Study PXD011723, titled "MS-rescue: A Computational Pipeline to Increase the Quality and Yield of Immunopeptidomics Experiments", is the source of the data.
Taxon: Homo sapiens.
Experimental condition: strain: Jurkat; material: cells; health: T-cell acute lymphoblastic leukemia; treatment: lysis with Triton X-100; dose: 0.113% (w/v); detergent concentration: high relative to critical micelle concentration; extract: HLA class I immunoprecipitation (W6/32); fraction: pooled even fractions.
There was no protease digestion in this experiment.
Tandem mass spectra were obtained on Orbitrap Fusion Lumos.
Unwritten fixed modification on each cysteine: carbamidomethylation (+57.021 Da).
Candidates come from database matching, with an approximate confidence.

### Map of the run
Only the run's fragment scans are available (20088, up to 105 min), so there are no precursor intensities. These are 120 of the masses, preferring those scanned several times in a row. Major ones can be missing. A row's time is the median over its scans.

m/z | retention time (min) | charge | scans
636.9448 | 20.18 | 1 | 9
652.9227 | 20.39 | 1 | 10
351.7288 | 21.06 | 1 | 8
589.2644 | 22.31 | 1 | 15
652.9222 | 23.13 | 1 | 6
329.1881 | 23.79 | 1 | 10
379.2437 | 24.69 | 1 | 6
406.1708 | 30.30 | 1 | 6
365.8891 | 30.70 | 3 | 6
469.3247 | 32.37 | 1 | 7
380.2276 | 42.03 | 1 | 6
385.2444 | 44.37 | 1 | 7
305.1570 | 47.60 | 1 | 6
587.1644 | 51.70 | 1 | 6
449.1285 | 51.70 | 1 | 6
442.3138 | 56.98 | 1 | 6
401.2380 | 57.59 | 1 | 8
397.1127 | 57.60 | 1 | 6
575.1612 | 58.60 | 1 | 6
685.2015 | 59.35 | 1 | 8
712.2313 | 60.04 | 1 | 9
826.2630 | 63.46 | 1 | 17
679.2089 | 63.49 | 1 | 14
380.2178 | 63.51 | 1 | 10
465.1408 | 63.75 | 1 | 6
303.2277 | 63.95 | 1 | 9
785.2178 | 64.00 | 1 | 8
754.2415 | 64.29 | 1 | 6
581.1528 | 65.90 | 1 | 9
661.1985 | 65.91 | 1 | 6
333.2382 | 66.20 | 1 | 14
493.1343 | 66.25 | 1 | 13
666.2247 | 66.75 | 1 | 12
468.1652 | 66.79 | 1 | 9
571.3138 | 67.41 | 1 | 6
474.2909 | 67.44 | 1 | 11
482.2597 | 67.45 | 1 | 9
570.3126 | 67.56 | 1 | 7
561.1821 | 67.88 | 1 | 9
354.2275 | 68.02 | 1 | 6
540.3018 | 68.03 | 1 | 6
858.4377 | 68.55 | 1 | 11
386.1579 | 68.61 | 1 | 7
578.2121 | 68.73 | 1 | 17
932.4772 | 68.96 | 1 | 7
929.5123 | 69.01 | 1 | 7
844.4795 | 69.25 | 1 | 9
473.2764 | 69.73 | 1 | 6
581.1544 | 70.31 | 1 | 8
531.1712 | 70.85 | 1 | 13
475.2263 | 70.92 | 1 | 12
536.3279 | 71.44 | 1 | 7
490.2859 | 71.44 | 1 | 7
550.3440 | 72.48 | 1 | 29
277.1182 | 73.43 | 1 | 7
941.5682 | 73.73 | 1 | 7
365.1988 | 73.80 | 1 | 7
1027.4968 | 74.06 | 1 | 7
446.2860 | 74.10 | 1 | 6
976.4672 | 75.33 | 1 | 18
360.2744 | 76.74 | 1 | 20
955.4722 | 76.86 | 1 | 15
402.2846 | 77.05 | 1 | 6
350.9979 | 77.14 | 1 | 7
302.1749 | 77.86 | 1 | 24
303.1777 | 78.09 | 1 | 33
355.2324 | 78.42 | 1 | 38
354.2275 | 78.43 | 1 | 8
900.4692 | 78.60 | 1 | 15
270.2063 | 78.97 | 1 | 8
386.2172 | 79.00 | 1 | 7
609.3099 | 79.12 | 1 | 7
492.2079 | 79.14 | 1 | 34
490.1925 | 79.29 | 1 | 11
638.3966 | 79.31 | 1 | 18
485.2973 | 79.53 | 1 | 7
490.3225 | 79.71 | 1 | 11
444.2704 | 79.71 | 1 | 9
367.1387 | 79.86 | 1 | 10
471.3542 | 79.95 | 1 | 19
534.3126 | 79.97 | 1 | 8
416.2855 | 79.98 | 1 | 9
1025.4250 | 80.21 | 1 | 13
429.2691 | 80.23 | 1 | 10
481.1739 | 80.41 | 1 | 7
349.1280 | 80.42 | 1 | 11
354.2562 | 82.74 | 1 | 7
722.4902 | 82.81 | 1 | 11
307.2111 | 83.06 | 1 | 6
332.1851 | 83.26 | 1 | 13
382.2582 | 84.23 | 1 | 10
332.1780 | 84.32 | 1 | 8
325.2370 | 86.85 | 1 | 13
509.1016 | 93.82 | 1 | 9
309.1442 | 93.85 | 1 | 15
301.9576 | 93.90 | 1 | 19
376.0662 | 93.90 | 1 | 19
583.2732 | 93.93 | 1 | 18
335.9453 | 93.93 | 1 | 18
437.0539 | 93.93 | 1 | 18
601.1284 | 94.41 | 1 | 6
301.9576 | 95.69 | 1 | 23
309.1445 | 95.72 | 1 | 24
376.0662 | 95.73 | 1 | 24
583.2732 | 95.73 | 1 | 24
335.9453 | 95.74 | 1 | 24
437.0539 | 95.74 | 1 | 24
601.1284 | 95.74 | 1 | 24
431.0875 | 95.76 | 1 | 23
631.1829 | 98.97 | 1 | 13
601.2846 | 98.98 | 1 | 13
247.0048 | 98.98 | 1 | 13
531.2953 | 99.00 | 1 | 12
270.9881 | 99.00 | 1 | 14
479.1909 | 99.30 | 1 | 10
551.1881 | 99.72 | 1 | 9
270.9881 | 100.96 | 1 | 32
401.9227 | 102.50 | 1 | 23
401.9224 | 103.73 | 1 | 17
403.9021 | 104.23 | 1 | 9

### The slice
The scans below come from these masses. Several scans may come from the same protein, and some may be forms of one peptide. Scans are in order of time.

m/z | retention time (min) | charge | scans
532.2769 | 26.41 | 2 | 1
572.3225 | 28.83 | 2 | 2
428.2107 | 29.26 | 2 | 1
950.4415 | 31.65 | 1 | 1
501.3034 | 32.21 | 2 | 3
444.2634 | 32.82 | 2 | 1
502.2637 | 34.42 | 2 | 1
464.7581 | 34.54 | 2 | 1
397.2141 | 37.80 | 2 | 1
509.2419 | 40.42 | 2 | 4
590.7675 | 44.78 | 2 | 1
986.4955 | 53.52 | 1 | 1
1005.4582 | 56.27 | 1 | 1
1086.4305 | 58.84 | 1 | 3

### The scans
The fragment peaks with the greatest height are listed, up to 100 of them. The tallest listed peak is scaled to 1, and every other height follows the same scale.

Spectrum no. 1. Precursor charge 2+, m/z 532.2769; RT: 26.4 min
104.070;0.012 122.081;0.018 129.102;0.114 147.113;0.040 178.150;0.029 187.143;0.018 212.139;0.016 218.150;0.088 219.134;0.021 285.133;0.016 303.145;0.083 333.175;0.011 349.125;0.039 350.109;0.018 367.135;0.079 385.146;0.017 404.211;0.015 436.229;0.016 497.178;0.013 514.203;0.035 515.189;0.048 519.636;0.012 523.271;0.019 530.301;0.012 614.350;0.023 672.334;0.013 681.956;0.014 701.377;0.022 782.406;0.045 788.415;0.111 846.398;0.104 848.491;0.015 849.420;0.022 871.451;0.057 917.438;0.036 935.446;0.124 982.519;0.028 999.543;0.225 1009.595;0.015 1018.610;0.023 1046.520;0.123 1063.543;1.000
Candidates: {"KM(ox)SSPLADAK": "99%"}
Protein: Nuclear pore complex protein Nup153 (NUP153, P49790)
Assignments:
- 129.102: y1-H2O
- 147.113: y1
- 212.139: b2-CH4SO
- 218.150: y2
- 333.175: y3
- 404.211: y4
- 523.271: p-H2O++
- 614.350: y6
- 701.377: y7
- 782.406: b8-CH4SO
- 788.415: y8
- 846.398: b8
- 871.451: y9-CH4SO
- 917.438: b9
- 935.446: y9
- 1063.543: p

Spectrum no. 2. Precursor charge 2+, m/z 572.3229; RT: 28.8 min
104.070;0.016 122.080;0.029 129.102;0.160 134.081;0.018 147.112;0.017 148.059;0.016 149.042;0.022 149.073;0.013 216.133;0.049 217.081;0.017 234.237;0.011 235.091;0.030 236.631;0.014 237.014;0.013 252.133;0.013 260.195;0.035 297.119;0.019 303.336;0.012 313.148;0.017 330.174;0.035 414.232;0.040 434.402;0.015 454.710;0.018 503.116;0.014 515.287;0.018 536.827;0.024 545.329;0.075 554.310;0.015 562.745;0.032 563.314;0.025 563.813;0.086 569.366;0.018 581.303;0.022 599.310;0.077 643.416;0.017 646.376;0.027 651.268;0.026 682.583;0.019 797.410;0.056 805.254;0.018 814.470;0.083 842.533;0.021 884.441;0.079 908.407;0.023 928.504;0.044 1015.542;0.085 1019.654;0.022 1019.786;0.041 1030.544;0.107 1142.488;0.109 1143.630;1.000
Candidates: {"KSNPATPTSKL": "99%"}
Protein: UPF0711 protein C18orf21 (C18orf21, Q32NC0)
Assignments:
- 216.133: b2
- 260.195: y2
- 313.148: b3-NH3
- 330.174: b3
- 414.232: internal PTSK
- 545.329: y5
- 563.314: p-H2O++
- 563.813: p-NH3++
- 581.303: b6-H2O
- 599.310: b6
- 646.376: y6
- 797.410: b8
- 814.470: y8
- 884.441: b9
- 928.504: y9
- 1015.542: y10
- 1143.630: p

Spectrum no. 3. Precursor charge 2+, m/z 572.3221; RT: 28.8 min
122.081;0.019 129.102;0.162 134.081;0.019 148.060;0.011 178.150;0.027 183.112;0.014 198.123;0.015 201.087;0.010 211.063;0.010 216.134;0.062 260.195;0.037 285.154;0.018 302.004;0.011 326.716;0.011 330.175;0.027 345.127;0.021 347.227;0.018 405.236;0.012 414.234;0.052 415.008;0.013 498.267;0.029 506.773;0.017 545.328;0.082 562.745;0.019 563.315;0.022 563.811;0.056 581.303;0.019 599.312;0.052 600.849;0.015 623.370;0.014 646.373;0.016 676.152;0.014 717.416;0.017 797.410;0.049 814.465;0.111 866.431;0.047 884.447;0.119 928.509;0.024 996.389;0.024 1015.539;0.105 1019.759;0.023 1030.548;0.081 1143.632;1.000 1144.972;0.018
Same precursor as scan 2 and at about the same time. Recurring here: that scan's b8, b9, y2, y5, y6, y8, y9 and y10.
Candidates: {"KSNPATPTSKL": "99%"}
Protein: UPF0711 protein C18orf21 (C18orf21, Q32NC0)
Assignments:
- 198.123: b2-H2O
- 216.134: b2
- 260.195: y2
- 330.175: b3
- 347.227: y3
- 414.234: internal PTSK
- 498.267: b5
- 506.773: b10++
- 545.328: y5
- 563.315: p-H2O++
- 563.811: p-NH3++
- 581.303: b6-H2O
- 599.312: b6
- 646.373: y6
- 717.416: y7
- 797.410: b8
- 814.465: y8
- 866.431: b9-H2O
- 884.447: b9
- 928.509: y9
- 1015.539: y10
- 1143.632: p

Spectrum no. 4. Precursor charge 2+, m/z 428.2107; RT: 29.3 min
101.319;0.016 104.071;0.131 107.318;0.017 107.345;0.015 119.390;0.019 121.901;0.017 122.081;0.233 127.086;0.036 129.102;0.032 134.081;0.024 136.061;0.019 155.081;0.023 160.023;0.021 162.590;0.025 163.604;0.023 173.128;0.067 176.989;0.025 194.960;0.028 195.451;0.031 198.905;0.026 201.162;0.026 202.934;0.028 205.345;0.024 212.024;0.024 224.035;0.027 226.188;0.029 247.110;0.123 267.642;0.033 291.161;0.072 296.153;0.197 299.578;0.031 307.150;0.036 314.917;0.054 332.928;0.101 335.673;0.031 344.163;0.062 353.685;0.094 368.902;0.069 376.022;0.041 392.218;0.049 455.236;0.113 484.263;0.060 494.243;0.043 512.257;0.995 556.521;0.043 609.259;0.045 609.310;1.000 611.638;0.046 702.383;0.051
Candidates: {"GPRGSGPPM": "98%"}
Protein: Protein PRRC2A (PRRC2A, P48634)
Assignments:
- 127.086: a2
- 155.081: b2
- 247.110: y2
- 296.153: b7-H2O++
- 344.163: y3
- 353.685: b8++
- 455.236: b5
- 484.263: a6
- 494.243: b6-H2O
- 512.257: b6
- 609.310: b7

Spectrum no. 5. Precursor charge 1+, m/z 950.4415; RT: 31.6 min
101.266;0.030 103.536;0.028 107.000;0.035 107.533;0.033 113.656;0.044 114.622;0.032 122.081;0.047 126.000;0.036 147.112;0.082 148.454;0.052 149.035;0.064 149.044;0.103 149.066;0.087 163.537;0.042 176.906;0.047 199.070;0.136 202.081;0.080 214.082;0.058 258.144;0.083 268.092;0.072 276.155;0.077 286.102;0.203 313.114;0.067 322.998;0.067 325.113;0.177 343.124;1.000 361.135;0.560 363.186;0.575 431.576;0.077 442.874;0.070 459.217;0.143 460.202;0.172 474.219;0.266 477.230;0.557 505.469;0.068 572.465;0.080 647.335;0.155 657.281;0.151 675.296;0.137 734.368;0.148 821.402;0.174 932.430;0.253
Candidates: {"(ac)-SSSGLNSEK": "99%"}
Protein: Bleomycin hydrolase (BLMH, Q13867)
Assignments:
- 147.112: y1
- 202.081: internal NS
- 258.144: y2-H2O
- 276.155: y2
- 343.124: b4-H2O
- 361.135: b4
- 363.186: y3
- 459.217: y4-H2O
- 460.202: y4-NH3
- 474.219: b5
- 477.230: y4
- 647.335: y6
- 657.281: b7-H2O
- 675.296: b7
- 734.368: y7
- 821.402: y8
- 932.430: p-H2O

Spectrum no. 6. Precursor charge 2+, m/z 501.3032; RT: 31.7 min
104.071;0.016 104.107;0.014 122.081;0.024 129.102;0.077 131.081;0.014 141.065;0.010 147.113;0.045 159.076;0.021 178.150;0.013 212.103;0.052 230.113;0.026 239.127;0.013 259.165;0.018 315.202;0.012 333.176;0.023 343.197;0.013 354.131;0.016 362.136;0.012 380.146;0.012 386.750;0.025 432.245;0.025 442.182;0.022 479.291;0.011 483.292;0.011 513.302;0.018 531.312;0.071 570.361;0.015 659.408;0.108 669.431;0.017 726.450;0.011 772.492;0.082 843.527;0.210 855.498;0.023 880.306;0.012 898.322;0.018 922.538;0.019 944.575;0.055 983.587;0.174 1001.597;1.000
Candidates: {"GTALKVVGEK": "99%"}
Protein: Cytoskeleton-associated protein 5 (CKAP5, Q14008)
Assignments:
- 129.102: y1-H2O
- 131.081: a2
- 141.065: b2-H2O
- 147.113: y1
- 159.076: b2
- 212.103: b3-H2O
- 230.113: b3
- 315.202: a4
- 333.176: y3
- 343.197: b4
- 386.750: y7++
- 432.245: y4
- 513.302: y5-H2O
- 531.312: y5
- 570.361: b6
- 659.408: y6
- 669.431: b7
- 726.450: b8
- 772.492: y7
- 843.527: y8
- 855.498: b9
- 944.575: y9
- 1001.597: p

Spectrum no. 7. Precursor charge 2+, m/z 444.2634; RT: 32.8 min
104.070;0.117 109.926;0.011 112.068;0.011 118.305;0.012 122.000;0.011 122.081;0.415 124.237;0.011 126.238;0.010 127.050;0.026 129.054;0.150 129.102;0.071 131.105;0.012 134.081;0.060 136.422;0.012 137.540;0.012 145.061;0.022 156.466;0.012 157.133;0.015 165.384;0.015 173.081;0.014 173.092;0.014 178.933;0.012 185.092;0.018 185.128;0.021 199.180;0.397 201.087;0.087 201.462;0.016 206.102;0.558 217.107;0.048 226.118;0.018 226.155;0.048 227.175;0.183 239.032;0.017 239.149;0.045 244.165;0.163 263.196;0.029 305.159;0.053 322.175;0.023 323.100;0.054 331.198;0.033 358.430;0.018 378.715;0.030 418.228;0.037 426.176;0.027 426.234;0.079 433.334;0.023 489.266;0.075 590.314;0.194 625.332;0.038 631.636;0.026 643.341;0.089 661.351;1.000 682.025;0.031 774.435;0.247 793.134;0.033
Candidates: {"LLATASSPK": "99%"}
Protein: Cytoskeleton-associated protein 5 (CKAP5, Q14008)
Assignments:
- 129.102: y1-H2O
- 157.133: internal LA-CO
- 173.092: internal AT
- 185.092: internal SP
- 185.128: internal LA
- 199.180: a2
- 226.155: y2-H2O
- 227.175: b2
- 244.165: y2
- 322.175: y7-H2O++
- 331.198: y3
- 378.715: y8-H2O++
- 418.228: y4
- 489.266: y5
- 590.314: y6
- 643.341: y7-H2O
- 661.351: y7
- 774.435: y8

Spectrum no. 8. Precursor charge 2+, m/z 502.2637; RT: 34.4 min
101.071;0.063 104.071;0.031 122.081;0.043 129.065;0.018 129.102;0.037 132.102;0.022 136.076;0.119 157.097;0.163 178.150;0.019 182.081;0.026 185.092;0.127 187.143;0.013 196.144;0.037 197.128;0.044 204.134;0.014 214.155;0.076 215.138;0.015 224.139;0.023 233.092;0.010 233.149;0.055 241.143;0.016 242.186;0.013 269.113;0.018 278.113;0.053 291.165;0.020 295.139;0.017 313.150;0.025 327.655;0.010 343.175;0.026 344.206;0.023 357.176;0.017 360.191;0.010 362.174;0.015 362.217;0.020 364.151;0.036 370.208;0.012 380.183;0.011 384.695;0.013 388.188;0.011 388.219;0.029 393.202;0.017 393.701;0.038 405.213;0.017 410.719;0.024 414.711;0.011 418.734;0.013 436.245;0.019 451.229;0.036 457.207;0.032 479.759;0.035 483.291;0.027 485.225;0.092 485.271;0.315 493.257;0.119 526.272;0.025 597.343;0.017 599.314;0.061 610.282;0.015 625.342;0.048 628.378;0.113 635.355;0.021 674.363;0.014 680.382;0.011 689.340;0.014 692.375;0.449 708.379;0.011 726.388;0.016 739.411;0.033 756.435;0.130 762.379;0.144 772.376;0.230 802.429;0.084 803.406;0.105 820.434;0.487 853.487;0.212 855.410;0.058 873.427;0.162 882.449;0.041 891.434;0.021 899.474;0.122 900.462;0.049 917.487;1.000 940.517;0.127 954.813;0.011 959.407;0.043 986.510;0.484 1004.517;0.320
Candidates: {"QIYNPPSGK": "90%"}
Protein: Apoptosis inhibitor 5 (API5, Q9BZZ5)
Assignments:
- 101.071: a1
- 129.102: y1-H2O
- 136.076: imm. Y
- 204.134: y2
- 214.155: a2
- 224.139: b2-H2O
- 291.165: y3
- 370.208: y4-H2O
- 388.188: b3-NH3
- 388.219: y4
- 405.213: b3
- 485.271: y5
- 493.257: p-H2O++
- 599.314: y6
- 762.379: y7

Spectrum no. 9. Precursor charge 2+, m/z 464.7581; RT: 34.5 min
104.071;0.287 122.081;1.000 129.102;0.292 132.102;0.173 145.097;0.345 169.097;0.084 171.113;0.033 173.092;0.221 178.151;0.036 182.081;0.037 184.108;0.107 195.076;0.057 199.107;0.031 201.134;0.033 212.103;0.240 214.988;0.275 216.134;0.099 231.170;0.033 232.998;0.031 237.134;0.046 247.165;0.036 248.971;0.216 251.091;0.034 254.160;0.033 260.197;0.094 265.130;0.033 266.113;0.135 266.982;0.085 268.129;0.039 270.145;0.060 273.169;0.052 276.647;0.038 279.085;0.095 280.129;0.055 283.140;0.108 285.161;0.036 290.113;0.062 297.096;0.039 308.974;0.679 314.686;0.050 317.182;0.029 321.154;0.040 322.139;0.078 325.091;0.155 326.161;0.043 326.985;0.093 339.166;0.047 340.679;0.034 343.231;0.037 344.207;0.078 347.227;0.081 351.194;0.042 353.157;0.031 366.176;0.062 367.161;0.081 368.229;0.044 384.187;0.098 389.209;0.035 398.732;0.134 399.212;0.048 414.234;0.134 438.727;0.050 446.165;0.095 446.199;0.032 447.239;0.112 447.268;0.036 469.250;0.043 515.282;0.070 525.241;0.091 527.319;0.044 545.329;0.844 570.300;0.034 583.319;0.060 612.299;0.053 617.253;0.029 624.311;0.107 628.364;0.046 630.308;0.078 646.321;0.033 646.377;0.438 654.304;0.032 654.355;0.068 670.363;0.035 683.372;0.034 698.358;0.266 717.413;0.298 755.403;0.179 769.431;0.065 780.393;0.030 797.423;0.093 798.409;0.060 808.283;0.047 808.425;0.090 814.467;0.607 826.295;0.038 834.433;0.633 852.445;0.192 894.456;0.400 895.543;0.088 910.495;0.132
Against scan 3, the neutral mass is about 215.13 Da lighter. Shared peaks include scan 3's y2, y3, y5, y6, y7 and y8. Moved by the same mass, divided by the ion's charge: that scan's b5 to 283.140 (b3 here), b6 to 384.187 (b4 here), b10++ to 399.212 (b8++ here).
Candidates: {"NPATPTSKL": "99%"}
Protein: UPF0711 protein C18orf21 (C18orf21, Q32NC0)
Assignments:
- 132.102: y1
- 184.108: a2
- 195.076: b2-NH3
- 212.103: b2
- 260.197: y2
- 265.130: b3-H2O
- 266.113: b3-NH3
- 270.145: internal PAT
- 273.169: y5++
- 283.140: b3
- 314.686: y6-H2O++
- 317.182: internal TSK
- 347.227: y3
- 366.176: b4-H2O
- 367.161: b4-NH3
- 384.187: b4
- 398.732: y8-H2O++
- 399.212: b8++
- 414.234: internal PTSK
- 527.319: y5-H2O
- 545.329: y5
- 628.364: y6-H2O
- 646.377: y6
- 717.413: y7
- 780.393: b8-NH3
- 814.467: y8

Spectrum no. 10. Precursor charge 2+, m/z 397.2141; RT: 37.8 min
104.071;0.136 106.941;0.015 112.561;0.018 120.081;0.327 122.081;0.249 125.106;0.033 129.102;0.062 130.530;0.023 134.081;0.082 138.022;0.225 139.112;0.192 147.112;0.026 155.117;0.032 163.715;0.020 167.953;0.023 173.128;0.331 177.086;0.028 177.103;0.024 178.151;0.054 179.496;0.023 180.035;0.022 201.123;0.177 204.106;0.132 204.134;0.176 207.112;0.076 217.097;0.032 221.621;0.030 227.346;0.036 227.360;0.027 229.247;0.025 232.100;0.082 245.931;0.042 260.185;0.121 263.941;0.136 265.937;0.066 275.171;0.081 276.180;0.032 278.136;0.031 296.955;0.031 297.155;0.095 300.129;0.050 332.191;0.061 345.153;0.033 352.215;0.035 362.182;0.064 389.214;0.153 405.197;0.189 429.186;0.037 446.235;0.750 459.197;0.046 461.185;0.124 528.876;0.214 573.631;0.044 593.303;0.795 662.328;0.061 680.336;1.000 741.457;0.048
Candidates: {"LSFGGGAGK": "99%"}
Protein: Pyruvate dehydrogenase phosphatase regulatory subunit, mitochondrial (PDPR, Q8NCN5)
Assignments:
- 120.081: imm. F
- 129.102: y1-H2O
- 147.112: y1
- 173.128: a2
- 201.123: b2
- 204.134: y2
- 275.171: y3
- 297.155: y7++
- 332.191: y4
- 389.214: y5
- 446.235: y6
- 593.303: y7
- 662.328: y8-H2O
- 680.336: y8

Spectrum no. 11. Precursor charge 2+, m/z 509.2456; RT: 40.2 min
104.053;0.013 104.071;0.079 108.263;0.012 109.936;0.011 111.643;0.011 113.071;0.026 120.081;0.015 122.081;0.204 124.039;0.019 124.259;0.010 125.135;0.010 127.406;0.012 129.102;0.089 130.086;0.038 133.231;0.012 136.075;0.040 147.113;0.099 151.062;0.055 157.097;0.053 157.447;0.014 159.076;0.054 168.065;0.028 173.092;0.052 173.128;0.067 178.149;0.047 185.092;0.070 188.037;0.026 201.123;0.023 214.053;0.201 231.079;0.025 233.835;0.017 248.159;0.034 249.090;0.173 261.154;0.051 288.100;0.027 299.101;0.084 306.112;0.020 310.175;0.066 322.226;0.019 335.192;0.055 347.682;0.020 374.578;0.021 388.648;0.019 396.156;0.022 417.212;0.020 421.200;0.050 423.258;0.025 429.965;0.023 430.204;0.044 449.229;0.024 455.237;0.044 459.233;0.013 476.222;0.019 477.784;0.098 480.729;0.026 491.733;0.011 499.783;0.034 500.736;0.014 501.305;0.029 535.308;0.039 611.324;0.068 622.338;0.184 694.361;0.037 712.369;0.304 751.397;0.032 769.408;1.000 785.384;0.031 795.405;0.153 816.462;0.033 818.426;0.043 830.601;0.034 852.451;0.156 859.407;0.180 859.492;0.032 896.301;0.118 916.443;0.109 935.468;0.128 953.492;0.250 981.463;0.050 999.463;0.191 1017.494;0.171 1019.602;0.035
Candidates: unknown

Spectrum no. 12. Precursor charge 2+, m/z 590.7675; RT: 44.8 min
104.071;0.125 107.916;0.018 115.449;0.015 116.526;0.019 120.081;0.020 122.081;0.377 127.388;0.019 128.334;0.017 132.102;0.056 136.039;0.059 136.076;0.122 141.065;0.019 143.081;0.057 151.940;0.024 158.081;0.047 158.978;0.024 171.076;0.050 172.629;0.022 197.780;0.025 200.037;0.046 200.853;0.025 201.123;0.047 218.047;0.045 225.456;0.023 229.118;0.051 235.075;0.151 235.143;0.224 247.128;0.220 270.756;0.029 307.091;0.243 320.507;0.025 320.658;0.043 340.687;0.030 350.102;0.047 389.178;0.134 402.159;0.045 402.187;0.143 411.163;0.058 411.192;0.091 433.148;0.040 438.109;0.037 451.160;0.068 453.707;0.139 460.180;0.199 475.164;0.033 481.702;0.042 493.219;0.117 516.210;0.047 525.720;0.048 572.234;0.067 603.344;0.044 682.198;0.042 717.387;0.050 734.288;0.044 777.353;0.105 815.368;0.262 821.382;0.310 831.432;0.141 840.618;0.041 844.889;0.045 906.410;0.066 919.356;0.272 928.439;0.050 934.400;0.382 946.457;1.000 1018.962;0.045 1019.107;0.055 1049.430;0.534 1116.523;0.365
Candidates: {"SM(ox)DNNRSLDL": "99%"}
Protein: Keratin, type II cytoskeletal 1 (KRT1, P04264) (or a close relative), a common contaminant
Assignments:
- 132.102: y1
- 171.076: b2-CH4SO
- 229.118: y2-H2O
- 235.075: b2
- 247.128: y2
- 350.102: b3
- 402.159: b7-H2O++
- 411.163: b7++
- 516.210: b9-H2O++
- 603.344: y5
- 717.387: y6
- 734.288: b6
- 831.432: y7
- 906.410: a8
- 928.439: y8-H2O
- 934.400: b8
- 946.457: y8
- 1049.430: b9

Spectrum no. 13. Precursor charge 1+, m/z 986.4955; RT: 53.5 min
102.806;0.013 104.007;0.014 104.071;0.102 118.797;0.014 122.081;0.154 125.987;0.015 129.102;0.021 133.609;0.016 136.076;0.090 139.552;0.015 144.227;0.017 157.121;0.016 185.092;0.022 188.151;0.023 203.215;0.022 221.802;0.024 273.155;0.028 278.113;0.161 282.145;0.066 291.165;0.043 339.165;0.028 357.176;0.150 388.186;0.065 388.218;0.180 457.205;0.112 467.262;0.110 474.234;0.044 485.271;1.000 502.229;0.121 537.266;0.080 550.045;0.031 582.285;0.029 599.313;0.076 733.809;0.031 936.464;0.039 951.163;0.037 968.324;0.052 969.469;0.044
Against scan 8, this peptide measures about 17.02 Da lighter. Shared peaks include that scan's y3, y4, y5 and y6. Shifted by that mass: scan 8's b3 to 388.186.
Candidates: {"(pyro)-QIYNPPSGK": "99%"}
Protein: Apoptosis inhibitor 5 (API5, Q9BZZ5)
Assignments:
- 129.102: y1-H2O
- 136.076: imm. Y
- 185.092: internal PS
- 273.155: y3-H2O
- 278.113: internal YN
- 282.145: internal PPS
- 291.165: y3
- 339.165: internal PPSG
- 388.186: b3
- 388.218: y4
- 467.262: y5-H2O
- 474.234: a4
- 485.271: y5
- 502.229: b4
- 582.285: y6-NH3
- 599.313: y6
- 969.469: p-NH3

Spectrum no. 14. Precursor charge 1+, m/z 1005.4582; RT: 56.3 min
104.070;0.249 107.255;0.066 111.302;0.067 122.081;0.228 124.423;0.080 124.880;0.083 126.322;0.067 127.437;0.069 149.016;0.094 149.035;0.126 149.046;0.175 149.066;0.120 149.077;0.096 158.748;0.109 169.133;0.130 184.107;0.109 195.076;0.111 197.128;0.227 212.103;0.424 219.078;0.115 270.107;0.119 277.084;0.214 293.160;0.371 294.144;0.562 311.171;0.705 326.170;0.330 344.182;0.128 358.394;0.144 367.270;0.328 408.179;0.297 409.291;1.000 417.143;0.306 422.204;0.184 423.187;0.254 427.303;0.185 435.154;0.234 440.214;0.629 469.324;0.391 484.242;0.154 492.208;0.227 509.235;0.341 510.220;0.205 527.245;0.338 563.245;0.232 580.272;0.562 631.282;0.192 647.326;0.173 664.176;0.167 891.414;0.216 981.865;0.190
Candidates: {"NPVESAM(ox)EL": "99%"}
Protein: Cysteine-rich protein 2-binding protein (KAT14, Q9H8E8)
Assignments:
- 184.107: a2
- 212.103: b2
- 311.171: b3
- 326.170: internal PVE
- 344.182: y3-CH4SO
- 408.179: y3
- 422.204: b4-H2O
- 423.187: b4-NH3
- 435.154: internal ESAM(ox)
- 440.214: b4
- 484.242: internal PVESA
- 509.235: b5-H2O
- 510.220: b5-NH3
- 527.245: b5
- 580.272: b6-H2O
- 891.414: y8

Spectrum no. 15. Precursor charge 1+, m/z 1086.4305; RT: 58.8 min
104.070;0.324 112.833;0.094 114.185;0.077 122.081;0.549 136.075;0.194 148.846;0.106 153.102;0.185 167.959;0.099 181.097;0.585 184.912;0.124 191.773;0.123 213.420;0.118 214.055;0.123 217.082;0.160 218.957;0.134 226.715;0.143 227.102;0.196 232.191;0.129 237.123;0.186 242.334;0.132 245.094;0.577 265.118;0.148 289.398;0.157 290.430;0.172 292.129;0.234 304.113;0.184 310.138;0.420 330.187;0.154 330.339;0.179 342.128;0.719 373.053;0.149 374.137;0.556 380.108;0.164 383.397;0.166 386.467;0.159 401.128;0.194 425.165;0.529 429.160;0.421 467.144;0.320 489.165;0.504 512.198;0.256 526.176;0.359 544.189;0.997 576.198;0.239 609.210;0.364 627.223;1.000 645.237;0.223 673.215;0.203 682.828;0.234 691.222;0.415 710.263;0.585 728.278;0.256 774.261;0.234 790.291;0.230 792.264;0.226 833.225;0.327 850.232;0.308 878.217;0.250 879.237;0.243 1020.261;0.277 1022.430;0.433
Candidates: {"M(ox)PEDSDTYL": "99%"}
Protein: ATP-dependent RNA helicase DDX39A (DDX39A, O00148) (or a close relative)
Assignments:
- 136.075: imm. Y
- 181.097: b2-CH4SO
- 245.094: b2
- 310.138: b3-CH4SO
- 374.137: b3
- 425.165: b4-CH4SO
- 489.165: b4
- 512.198: b5-CH4SO
- 576.198: b5
- 627.223: b6-CH4SO
- 673.215: b6-H2O
- 691.222: b6
- 774.261: b7-H2O
- 792.264: b7
- 1022.430: p-CH4SO

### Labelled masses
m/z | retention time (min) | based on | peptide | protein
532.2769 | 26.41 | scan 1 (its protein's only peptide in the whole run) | KM(ox)SSPLADAK | NUP153 (rests on one peptide)
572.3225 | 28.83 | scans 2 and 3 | KSNPATPTSKL | C18orf21
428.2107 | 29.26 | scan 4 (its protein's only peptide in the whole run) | GPRGSGPPM | PRRC2A (rests on one peptide)
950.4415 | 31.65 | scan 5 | (ac)-SSSGLNSEK | BLMH
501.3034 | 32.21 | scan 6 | GTALKVVGEK | CKAP5
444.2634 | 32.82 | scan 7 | LLATASSPK | CKAP5
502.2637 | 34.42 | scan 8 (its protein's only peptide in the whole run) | QIYNPPSGK | API5 (rests on one peptide)
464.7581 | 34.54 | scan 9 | NPATPTSKL | C18orf21
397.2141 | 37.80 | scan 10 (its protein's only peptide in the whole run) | LSFGGGAGK | PDPR (rests on one peptide)
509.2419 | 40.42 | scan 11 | unlabelled | -
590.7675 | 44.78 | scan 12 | SM(ox)DNNRSLDL | KRT1 (or a close relative), a contaminant
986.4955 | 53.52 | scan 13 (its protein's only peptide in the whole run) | (pyro)-QIYNPPSGK | API5 (rests on one peptide)
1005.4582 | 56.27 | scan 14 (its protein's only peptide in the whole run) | NPVESAM(ox)EL | KAT14 (rests on one peptide)
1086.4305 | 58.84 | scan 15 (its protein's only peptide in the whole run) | M(ox)PEDSDTYL | DDX39A (or a close relative) (rests on one peptide)

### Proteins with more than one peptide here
- Scans 2, 3 and 9: 2 peptides of UPF0711 protein C18orf21 (C18orf21, Q32NC0). These scans cover residues 125-135 of its 220 residues.
- Scans 6 and 7: 2 peptides of Cytoskeleton-associated protein 5 (CKAP5, Q14008). These scans cover residues 464-473 and 1696-1704 of its 2032 residues.